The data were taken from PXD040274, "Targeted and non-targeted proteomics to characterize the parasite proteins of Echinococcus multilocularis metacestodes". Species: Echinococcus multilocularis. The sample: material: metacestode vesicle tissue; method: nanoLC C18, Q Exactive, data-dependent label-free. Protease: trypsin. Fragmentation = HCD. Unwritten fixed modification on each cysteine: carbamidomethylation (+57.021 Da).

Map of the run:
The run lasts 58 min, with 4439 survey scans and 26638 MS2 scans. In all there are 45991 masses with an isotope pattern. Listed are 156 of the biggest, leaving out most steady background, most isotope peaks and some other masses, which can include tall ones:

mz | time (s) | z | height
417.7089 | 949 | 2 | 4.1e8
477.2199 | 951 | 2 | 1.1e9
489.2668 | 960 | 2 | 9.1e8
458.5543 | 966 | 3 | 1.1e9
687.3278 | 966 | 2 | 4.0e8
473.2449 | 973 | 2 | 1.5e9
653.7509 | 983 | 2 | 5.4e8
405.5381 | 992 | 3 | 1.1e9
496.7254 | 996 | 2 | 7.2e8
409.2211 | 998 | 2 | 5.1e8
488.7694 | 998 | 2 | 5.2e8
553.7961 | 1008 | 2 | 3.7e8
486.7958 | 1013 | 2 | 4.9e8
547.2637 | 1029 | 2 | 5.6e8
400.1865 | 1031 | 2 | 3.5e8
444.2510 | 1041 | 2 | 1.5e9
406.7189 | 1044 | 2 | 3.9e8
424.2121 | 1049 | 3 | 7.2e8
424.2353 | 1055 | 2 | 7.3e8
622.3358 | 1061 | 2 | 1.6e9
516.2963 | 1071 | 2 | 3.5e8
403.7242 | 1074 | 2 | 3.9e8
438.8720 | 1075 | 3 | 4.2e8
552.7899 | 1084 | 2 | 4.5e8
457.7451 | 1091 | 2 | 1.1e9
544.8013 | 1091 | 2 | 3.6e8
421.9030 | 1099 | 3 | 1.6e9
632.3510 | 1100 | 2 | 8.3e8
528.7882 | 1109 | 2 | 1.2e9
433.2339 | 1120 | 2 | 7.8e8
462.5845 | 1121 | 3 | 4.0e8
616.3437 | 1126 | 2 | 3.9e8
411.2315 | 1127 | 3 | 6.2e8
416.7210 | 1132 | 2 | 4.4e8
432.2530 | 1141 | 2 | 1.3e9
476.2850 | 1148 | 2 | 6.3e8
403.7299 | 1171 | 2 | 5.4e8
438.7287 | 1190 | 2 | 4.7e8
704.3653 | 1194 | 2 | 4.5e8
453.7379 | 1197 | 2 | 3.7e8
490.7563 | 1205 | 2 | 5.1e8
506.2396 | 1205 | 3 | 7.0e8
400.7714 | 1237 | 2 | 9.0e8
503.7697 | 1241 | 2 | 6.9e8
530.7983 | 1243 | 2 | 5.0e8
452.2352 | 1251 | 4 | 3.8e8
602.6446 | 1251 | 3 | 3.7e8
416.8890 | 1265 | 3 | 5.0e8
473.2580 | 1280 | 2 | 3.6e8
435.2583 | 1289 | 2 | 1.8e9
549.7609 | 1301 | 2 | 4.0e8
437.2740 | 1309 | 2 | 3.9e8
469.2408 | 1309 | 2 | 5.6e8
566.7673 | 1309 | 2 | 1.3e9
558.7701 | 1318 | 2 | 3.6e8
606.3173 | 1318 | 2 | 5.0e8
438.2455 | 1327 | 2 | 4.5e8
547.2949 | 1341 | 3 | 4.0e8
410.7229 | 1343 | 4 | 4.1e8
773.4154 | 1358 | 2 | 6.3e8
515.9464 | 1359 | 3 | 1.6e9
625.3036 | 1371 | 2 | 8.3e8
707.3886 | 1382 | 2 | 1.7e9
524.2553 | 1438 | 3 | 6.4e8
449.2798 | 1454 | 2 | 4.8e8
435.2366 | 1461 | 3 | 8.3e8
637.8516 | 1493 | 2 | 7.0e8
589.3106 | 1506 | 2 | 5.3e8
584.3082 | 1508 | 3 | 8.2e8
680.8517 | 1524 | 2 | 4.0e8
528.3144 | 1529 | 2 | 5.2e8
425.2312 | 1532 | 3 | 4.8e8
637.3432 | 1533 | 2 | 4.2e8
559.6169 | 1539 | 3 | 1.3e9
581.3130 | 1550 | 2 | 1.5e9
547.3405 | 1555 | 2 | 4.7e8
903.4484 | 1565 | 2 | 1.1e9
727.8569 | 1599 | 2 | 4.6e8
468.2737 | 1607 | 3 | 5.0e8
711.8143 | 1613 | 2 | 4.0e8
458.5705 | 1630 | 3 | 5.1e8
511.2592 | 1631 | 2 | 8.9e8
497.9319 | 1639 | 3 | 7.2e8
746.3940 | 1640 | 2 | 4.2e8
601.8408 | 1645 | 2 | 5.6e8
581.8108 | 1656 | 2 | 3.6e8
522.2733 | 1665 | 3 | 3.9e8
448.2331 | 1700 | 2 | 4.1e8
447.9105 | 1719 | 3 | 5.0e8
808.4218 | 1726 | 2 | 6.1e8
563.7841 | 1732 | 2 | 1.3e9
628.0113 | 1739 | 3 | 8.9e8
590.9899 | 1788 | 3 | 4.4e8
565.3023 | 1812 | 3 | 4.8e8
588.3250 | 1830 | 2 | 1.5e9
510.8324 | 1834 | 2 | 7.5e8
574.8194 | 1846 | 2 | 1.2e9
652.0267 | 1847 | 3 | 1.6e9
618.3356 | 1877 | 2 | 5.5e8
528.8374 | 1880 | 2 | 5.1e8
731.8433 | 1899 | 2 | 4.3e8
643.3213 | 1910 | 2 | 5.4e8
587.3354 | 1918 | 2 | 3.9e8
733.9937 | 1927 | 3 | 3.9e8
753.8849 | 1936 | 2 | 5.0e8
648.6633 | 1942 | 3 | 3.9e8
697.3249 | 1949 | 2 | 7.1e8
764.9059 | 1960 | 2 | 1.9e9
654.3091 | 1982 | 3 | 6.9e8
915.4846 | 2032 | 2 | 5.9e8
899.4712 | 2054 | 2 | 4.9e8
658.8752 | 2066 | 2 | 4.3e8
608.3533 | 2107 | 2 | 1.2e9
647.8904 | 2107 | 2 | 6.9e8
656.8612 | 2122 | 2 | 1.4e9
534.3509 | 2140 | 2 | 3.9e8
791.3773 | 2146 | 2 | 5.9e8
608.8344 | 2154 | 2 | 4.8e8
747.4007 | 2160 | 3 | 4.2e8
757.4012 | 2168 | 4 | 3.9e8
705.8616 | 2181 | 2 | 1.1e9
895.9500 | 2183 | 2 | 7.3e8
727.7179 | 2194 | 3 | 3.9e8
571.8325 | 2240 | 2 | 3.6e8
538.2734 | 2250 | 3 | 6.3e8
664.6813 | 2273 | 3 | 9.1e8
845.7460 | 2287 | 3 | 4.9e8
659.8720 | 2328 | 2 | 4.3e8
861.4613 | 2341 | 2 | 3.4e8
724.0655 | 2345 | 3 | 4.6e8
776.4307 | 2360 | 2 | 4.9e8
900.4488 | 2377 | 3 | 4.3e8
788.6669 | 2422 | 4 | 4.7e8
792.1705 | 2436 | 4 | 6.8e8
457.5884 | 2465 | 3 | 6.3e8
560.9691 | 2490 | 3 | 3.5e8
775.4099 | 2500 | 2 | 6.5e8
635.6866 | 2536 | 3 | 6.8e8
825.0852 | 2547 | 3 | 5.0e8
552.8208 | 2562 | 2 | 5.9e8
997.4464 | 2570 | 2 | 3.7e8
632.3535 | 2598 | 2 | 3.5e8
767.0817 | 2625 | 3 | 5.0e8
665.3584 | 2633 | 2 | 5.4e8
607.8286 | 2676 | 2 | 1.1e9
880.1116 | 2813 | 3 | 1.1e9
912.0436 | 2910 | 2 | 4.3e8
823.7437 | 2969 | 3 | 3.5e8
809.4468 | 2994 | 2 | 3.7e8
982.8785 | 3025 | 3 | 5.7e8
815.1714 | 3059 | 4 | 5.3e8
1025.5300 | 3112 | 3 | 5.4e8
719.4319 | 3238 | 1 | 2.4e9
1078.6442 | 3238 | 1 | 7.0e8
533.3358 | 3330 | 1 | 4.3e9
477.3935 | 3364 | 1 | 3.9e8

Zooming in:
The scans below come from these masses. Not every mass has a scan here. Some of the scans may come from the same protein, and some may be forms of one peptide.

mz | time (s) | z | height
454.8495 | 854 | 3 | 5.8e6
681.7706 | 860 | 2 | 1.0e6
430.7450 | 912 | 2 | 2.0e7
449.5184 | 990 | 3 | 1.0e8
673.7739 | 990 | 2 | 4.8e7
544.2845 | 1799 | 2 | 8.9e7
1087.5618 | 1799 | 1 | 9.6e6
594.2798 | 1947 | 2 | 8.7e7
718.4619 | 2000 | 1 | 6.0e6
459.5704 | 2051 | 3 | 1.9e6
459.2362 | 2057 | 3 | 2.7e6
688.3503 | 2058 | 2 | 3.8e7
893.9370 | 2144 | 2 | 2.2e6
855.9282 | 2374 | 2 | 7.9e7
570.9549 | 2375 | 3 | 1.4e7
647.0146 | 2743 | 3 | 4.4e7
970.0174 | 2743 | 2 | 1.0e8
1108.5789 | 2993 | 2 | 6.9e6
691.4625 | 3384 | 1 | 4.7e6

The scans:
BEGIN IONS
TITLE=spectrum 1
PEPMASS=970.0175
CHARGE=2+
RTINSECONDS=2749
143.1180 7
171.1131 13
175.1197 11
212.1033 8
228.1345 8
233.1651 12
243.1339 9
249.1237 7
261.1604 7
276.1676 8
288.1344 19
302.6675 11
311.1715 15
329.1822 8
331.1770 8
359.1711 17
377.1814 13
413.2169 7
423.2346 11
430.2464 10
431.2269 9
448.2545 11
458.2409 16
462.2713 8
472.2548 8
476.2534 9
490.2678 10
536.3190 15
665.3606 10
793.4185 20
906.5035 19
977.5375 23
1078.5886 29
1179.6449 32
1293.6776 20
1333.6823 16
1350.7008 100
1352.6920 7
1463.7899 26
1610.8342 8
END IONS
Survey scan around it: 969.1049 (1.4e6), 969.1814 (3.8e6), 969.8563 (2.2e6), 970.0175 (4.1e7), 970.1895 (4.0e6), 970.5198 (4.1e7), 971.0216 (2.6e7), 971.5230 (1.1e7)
Fragment ions: 175.1197 y1 +R; 276.1676 y2 +T; 423.2346 y3 +F; 536.3190 y4 +L; 665.3606 y5 +E; 793.4185 y6 +Q; 906.5035 y7 +I; 977.5375 y8 +A; 1078.5886 y9 +T; 1179.6449 y10 +T; 1293.6776 y11 +N; 1350.7008 y12 +G; 1463.7899 y13 +I; 171.1131 b2 +VA; 228.1345 b3 +G; 329.1822 b4 +T; 476.2534 b5 +F; 1333.6823 y12-NH3; 311.1715 b4-H2O; 458.2409 b5-H2O; 143.1180 a2; 448.2545 a5; 233.1651 internal FI-CO; 243.1339 internal EL; 249.1237 internal TF; 261.1604 internal FI; 377.1814 internal AGTF
Matches: {"VAGTFIGNTTAIQELFTR": "99%"}
Protein: Tubulin beta-3 chain (TUB-3, Q9NFZ5)

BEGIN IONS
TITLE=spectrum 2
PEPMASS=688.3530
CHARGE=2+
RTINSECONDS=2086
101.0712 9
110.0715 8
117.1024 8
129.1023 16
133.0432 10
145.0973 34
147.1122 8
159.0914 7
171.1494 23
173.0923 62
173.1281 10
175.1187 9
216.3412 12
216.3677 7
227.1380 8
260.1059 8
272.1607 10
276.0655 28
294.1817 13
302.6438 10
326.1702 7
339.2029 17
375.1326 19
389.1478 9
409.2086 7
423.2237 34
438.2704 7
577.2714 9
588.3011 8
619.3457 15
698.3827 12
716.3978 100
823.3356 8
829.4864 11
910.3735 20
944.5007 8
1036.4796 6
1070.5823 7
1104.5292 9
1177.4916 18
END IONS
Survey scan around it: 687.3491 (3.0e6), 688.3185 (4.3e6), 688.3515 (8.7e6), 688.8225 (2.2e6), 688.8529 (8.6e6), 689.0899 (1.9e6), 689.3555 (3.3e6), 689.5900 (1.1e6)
Fragment ions: 147.1122 y1 +K; 294.1817 y2 +F; 409.2086 y3 +D; 619.3457 y5 +PI; 716.3978 y6 +P; 829.4864 y7 +I; 944.5007 y8 +D; 173.0923 b2 +TA; 272.1607 b3 +V; 129.1023 y1-H2O; 698.3827 y6-H2O; 145.0973 a2; 260.1059 internal VC; 276.0655 internal CD; 326.1702 internal DIP; 375.1326 internal VCD; 389.1478 internal CDI; 423.2237 internal DIPP; 133.0432 Imm-C(cam)
Matches: {"TAVCDIPPIDFK": "99%"}
Protein: Tubulin beta-3 chain (TUB-3, Q9NFZ5)

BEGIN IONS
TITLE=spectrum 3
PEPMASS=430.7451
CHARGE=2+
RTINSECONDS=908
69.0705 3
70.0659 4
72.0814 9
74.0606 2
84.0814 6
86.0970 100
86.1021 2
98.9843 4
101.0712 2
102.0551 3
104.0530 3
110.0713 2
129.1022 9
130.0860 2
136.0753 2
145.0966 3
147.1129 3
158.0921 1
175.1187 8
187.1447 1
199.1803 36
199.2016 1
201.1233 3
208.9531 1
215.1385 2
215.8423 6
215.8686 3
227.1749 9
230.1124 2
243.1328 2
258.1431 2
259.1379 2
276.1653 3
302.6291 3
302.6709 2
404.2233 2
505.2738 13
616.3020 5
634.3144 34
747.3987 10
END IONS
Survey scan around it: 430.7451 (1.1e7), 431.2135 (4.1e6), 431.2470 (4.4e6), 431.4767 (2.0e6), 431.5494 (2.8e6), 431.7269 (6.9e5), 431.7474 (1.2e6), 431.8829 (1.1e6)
Fragment ions: 175.1187 y1 +R; 276.1653 y2 +T; 404.2233 y3 +Q; 505.2738 y4 +T; 634.3144 y5 +E; 747.3987 y6 +L; 227.1749 b2 +IL; 158.0921 y1-NH3; 259.1379 y2-NH3; 616.3020 y5-H2O; 199.1803 a2; 215.1385 internal LE-CO; 230.1124 internal TQ; 243.1328 internal LE; 74.0606 Imm-T; 86.0970 Imm-L/I; 101.0712 Imm-Q; 102.0551 Imm-E
Matches: {"ILETQTR": "99%"}
Protein: Tubulin beta-3 chain (TUB-3, Q9NFZ5)

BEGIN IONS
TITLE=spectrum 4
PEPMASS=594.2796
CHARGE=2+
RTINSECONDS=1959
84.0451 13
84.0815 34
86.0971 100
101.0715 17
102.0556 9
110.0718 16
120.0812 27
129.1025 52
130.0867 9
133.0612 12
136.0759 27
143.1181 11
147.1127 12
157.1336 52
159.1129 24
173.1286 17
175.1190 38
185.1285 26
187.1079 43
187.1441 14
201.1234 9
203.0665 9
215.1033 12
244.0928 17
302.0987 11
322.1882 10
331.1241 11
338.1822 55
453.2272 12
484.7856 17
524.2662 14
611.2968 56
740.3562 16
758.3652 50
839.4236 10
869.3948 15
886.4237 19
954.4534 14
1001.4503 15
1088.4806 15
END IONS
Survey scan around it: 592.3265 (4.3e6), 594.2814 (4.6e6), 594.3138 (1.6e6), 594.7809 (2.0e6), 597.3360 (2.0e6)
Fragment ions: 175.1190 y1 +R; 322.1882 y2 +F; 453.2272 y3 +M; 524.2662 y4 +A; 611.2968 y5 +S; 758.3652 y6 +F; 886.4237 y7 +Q; 1001.4503 y8 +D; 1088.4806 y9 +S; 187.1079 b2 +VS; 740.3562 y6-H2O; 869.3948 y7-NH3; 159.1129 a2; 331.1241 internal SDQ; 84.0451 Imm-Q-NH3; 101.0715 Imm-Q; 120.0812 Imm-F
Matches: {"VSDQFSAMFR": "99%"}
Protein: Tubulin beta-3 chain (TUB-3, Q9NFZ5)

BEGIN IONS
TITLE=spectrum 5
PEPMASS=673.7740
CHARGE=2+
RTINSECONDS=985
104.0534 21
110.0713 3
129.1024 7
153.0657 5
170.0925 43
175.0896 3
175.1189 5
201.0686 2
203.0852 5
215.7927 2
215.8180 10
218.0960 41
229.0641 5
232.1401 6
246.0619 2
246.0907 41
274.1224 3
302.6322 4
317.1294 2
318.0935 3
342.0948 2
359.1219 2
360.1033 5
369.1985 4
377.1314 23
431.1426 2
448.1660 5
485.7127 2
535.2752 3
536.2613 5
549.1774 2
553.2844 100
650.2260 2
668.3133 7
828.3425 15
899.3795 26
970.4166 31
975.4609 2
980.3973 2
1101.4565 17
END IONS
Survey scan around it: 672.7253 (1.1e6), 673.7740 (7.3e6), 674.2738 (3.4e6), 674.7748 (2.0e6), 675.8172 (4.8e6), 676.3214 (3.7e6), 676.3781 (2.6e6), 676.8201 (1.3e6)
Fragment ions: 175.1189 y1 +R; 232.1401 y2 +G; 369.1985 y3 +H; 553.2844 y5 +PS; 668.3133 y6 +D; 828.3425 y7 +C; 899.3795 y8 +A; 970.4166 y9 +A; 485.7127 y9(2+); 1101.4565 y10 +M; 246.0907 b2 +NM; 377.1314 b3 +M; 448.1660 b4 +A; 535.2752 y5-H2O; 536.2613 y5-NH3; 229.0641 b2-NH3; 359.1219 b3-H2O; 360.1033 b3-NH3; 431.1426 b4-NH3; 218.0960 a2; 175.0896 internal MA-CO; 203.0852 internal MA; 274.1224 internal MAA; 104.0534 Imm-M; 110.0713 Imm-H
Matches: {"NMMAACDPSHGR": "99%"}
Protein: Tubulin beta-3 chain (TUB-3, Q9NFZ5)

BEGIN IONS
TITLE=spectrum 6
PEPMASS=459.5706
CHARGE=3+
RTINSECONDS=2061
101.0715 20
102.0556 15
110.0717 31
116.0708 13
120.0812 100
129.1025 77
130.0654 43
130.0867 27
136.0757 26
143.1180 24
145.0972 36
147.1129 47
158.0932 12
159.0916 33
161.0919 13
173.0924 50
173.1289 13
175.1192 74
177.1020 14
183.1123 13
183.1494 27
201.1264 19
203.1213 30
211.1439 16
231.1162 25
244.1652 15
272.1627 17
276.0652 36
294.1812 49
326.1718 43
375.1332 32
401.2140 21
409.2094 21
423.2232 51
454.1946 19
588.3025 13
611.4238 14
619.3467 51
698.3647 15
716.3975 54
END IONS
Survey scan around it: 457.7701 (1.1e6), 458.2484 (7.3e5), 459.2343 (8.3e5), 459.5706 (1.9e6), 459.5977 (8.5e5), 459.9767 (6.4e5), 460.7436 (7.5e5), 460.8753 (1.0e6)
Fragment ions: 147.1129 y1 +K; 294.1812 y2 +F; 409.2094 y3 +D; 619.3467 y5 +PI; 716.3975 y6 +P; 173.0924 b2 +TA; 272.1627 b3 +V; 129.1025 y1-H2O; 130.0867 y1-NH3; 145.0972 a2; 244.1652 a3; 326.1718 internal DIP; 375.1332 internal VCD; 423.2232 internal DIPP; 120.0812 Imm-F
Matches: {"TAVCDIPPIDFK selected as M+1": "99%"}
Protein: Tubulin beta-3 chain (TUB-3, Q9NFZ5)

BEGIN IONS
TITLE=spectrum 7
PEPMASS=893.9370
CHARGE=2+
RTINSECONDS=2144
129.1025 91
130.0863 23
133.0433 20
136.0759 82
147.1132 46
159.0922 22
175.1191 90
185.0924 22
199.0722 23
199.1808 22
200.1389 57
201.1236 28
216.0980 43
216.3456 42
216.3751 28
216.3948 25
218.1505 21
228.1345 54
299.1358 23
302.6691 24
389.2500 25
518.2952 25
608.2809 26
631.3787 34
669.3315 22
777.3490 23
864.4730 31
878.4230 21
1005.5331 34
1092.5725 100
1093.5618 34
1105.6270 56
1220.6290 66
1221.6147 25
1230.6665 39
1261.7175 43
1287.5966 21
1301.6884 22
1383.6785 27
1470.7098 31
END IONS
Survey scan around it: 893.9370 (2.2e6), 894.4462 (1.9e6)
Fragment ions: 175.1191 y1 +R; 389.2500 y3 +LT; 518.2952 y4 +E; 631.3787 y5 +L; 1005.5331 y8 +CTI; 1092.5725 y9 +S; 1220.6290 y10 +Q; 1383.6785 y11 +Y; 1470.7098 y12 +S; 299.1358 b3-H2O; 133.0433 Imm-C(cam); 136.0759 Imm-Y
Matches: {"TSQSYQSCTILELTR": "99%"}
Protein: Tubulin beta-3 chain (TUB-3, Q9NFZ5)

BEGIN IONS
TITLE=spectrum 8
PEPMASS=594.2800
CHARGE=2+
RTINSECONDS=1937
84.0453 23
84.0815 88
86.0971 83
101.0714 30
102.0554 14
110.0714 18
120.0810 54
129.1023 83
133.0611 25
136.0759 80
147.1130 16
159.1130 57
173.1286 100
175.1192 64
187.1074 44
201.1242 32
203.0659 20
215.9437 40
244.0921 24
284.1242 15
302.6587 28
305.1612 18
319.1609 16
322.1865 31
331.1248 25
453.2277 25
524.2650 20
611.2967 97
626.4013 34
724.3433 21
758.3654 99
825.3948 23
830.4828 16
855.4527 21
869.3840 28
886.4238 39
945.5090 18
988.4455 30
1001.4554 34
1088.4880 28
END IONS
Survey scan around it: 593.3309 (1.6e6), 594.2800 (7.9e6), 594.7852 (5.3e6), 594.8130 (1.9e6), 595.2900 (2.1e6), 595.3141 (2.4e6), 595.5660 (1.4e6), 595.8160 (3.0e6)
The same precursor as scan 4 and at about the same time. Shared peaks include scan 4's y2, y3, y4, y5, y6, y7, y8 and y9.
Fragment ions: 175.1192 y1 +R; 322.1865 y2 +F; 453.2277 y3 +M; 524.2650 y4 +A; 611.2967 y5 +S; 758.3654 y6 +F; 886.4238 y7 +Q; 1001.4554 y8 +D; 1088.4880 y9 +S; 187.1074 b2 +VS; 305.1612 y2-NH3; 284.1242 b3-H2O; 159.1130 a2; 203.0659 internal SD; 244.0921 internal DQ; 331.1248 internal SDQ; 84.0453 Imm-Q-NH3; 101.0714 Imm-Q; 120.0810 Imm-F
Matches: {"VSDQFSAMFR": "99%"}
Protein: Tubulin beta-3 chain (TUB-3, Q9NFZ5)

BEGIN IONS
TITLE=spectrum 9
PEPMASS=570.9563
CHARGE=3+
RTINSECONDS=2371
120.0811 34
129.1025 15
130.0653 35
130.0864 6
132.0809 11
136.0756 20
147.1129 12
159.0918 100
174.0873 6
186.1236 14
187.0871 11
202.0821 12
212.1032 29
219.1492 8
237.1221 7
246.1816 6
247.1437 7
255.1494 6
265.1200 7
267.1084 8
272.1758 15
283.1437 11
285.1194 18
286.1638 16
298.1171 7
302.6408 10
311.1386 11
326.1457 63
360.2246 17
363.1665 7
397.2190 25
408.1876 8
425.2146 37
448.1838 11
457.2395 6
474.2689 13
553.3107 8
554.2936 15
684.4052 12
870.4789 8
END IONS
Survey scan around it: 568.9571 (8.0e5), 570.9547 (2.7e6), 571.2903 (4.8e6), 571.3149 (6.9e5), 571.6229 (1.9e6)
Fragment ions: 147.1129 y1 +K; 246.1816 y2 +V; 360.2246 y3 +N; 474.2689 y4 +N; 286.1638 y5(2+) +P; 684.4052 y6 +I; 870.4789 y7 +W; 202.0821 b2 +NS; 129.1025 y1-H2O; 130.0864 y1-NH3; 457.2395 y4-NH3; 554.2936 y5-NH3; 285.1194 b3-H2O; 448.1838 b4-H2O; 174.0873 a2; 212.1032 internal PN; 219.1492 internal FV-CO; 237.1221 internal TY-CO; 247.1437 internal FV; 265.1200 internal TY; 283.1437 internal YF-CO; 311.1386 internal YF; 326.1457 internal PNN; 425.2146 internal PNNV; 120.0811 Imm-F; 136.0756 Imm-Y; 159.0918 Imm-W
Matches: {"NSTYFVEWIPNNVK": "99%"}
Protein: Tubulin beta-3 chain (TUB-3, Q9NFZ5)

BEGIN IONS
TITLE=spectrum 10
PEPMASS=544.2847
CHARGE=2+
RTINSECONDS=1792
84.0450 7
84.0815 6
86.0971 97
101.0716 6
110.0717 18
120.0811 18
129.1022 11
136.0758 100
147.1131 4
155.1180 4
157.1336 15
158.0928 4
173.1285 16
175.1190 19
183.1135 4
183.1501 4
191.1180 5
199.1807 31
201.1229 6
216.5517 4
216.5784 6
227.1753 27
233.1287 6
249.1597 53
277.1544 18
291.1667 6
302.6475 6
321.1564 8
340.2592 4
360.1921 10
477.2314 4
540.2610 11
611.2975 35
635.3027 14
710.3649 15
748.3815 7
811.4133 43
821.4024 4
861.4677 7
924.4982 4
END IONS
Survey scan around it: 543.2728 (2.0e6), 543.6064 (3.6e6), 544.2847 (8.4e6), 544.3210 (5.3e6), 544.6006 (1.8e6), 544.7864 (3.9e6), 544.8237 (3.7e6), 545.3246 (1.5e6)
Fragment ions: 175.1190 y1 +R; 540.2610 y4 +AMY; 611.2975 y5 +A; 710.3649 y6 +V; 811.4133 y7 +T; 924.4982 y8 +L; 277.1544 b2 +YL; 158.0928 y1-NH3; 321.1564 y2-NH3; 360.1921 b3-H2O; 249.1597 a2; 173.1285 internal TV-CO; 183.1135 internal TV-H2O; 201.1229 internal TV; 86.0971 Imm-L/I; 136.0758 Imm-Y
Matches: {"YLTVAAMYR": "95%"}
Protein: Tubulin beta-3 chain (TUB-3, Q9NFZ5)

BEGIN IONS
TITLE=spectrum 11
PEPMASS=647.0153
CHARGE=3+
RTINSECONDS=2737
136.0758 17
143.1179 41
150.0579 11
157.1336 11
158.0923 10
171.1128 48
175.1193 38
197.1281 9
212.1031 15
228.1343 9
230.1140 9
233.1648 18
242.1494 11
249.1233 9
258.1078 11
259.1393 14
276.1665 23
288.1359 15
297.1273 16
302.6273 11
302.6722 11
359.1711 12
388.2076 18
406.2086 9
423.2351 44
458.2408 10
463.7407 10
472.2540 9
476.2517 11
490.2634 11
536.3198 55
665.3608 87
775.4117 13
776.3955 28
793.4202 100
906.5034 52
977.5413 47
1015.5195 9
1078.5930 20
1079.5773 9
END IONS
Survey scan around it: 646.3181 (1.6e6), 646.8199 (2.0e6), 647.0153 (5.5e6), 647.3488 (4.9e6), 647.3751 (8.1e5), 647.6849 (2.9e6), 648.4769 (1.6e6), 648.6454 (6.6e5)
Same neutral mass as scan 1, at another charge and at about the same time. The peaks in common include scan 1's y2, y3, y4, y5, y6, y7, y8 and y9.
Fragment ions: 175.1193 y1 +R; 276.1665 y2 +T; 423.2351 y3 +F; 536.3198 y4 +L; 665.3608 y5 +E; 793.4202 y6 +Q; 906.5034 y7 +I; 977.5413 y8 +A; 1078.5930 y9 +T; 171.1128 b2 +VA; 228.1343 b3 +G; 476.2517 b5 +TF; 158.0923 y1-NH3; 259.1393 y2-NH3; 406.2086 y3-NH3; 775.4117 y6-H2O; 776.3955 y6-NH3; 388.2076 y6-H2O(2+); 458.2408 b5-H2O; 1015.5195 b11-H2O; 143.1179 a2; 212.1031 internal AGT-H2O; 230.1140 internal AGT; 242.1494 internal IQ; 249.1233 internal TF; 258.1078 internal QE
Matches: {"VAGTFIGNTTAIQELFTR": "99%"}
Protein: Tubulin beta-3 chain (TUB-3, Q9NFZ5)

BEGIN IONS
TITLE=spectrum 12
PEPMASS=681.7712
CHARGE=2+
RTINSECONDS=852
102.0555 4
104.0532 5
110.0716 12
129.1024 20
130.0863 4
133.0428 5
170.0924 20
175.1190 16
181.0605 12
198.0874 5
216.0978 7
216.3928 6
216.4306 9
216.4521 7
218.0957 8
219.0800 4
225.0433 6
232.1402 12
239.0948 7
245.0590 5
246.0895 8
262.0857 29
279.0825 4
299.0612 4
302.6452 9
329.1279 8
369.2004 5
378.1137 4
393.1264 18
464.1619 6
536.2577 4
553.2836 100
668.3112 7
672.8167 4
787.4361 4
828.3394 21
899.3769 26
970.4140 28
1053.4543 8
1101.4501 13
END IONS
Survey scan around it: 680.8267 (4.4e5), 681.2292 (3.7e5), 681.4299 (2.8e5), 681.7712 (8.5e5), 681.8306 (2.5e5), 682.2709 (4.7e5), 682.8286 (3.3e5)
Relative to scan 5, this peptide measures about 15.99 Da heavier. Shared peaks include scan 5's y2, y3, y5, y6, y7, y8, y9 and y10. Moved by the same mass: that scan's b2 to 262.0857, b3 to 393.1264, b4 to 464.1619.
Fragment ions: 175.1190 y1 +R; 232.1402 y2 +G; 369.2004 y3 +H; 553.2836 y5 +PS; 668.3112 y6 +D; 828.3394 y7 +C; 899.3769 y8 +A; 970.4140 y9 +A; 1101.4501 y10 +M; 262.0857 b2 +NM[Oxidation]; 393.1264 b3 +M; 464.1619 b4 +A; 536.2577 y5-NH3; 198.0874 b2-CH4SO; 245.0590 b2-NH3; 329.1279 b3-CH4SO; 279.0825 internal M[Oxidation]M; 104.0532 Imm-M; 110.0716 Imm-H; 133.0428 Imm-C(cam)
Matches: {"NM[Oxidation]MAACDPSHGR": "99%"}
Protein: Tubulin beta-3 chain (TUB-3, Q9NFZ5)

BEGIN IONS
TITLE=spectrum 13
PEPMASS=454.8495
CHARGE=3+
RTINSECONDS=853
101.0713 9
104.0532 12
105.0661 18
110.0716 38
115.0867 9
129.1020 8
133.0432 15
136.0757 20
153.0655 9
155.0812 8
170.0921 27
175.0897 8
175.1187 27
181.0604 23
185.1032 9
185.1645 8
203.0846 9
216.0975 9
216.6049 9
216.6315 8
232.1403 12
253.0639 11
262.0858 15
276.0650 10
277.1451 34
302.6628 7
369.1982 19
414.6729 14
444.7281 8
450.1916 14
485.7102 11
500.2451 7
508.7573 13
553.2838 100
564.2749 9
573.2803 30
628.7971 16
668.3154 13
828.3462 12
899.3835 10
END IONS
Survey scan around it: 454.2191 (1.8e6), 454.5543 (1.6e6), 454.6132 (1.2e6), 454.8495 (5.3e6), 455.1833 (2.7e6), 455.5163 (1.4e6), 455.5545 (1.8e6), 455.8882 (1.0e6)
The same neutral mass as scan 12, at another charge and at about the same time. Recurring here: scan 12's b2, y1, y2, y3, y5, y6, y7 and y8.
Fragment ions: 175.1187 y1 +R; 232.1403 y2 +G; 369.1982 y3 +H; 185.1032 y3(2+); 553.2838 y5 +PS; 277.1451 y5(2+); 668.3154 y6 +D; 828.3462 y7 +C; 414.6729 y7(2+); 899.3835 y8 +A; 450.1916 y8(2+); 485.7102 y9(2+) +A; 262.0858 b2 +NM[Oxidation]; 175.0897 internal MA-CO; 203.0846 internal MA; 276.0650 internal CD; 104.0532 Imm-M; 110.0716 Imm-H; 133.0432 Imm-C(cam)
Matches: {"NM[Oxidation]MAACDPSHGR": "95%", "NMM[Oxidation]AACDPSHGR": "5%"}
Positional isomers that this scan does not fully resolve.
Protein: Tubulin beta-3 chain (TUB-3, Q9NFZ5)

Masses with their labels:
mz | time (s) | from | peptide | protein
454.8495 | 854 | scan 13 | NM[Oxidation]MAACDPSHGR (site uncertain) | TUB-3
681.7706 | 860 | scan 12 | NM[Oxidation]MAACDPSHGR | TUB-3
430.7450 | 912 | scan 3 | ILETQTR | TUB-3
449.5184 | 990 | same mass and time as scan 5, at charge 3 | NMMAACDPSHGR | TUB-3
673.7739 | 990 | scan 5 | NMMAACDPSHGR | TUB-3
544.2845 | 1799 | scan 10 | YLTVAAMYR | TUB-3
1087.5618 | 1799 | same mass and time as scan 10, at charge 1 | YLTVAAMYR | TUB-3
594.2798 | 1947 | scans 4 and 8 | VSDQFSAMFR | TUB-3
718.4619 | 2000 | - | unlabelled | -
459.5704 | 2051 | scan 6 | TAVCDIPPIDFK selected as M+1 | TUB-3
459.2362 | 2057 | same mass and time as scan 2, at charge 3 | TAVCDIPPIDFK | TUB-3
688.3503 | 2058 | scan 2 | TAVCDIPPIDFK | TUB-3
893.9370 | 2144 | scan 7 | TSQSYQSCTILELTR | TUB-3
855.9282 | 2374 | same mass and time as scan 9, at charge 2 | NSTYFVEWIPNNVK | TUB-3
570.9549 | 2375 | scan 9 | NSTYFVEWIPNNVK | TUB-3
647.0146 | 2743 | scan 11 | VAGTFIGNTTAIQELFTR | TUB-3
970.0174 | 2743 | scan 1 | VAGTFIGNTTAIQELFTR | TUB-3
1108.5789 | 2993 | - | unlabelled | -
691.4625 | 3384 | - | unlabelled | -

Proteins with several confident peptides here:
- Scans 1, 2, 3, 4, 5, 6, 7, 8, 9, 10, 11, 12 and 13: 8 peptides of Tubulin beta-3 chain (TUB-3, Q9NFZ5). These scans cover residues 277-291, 298-318 and 330-390 of its 443 residues.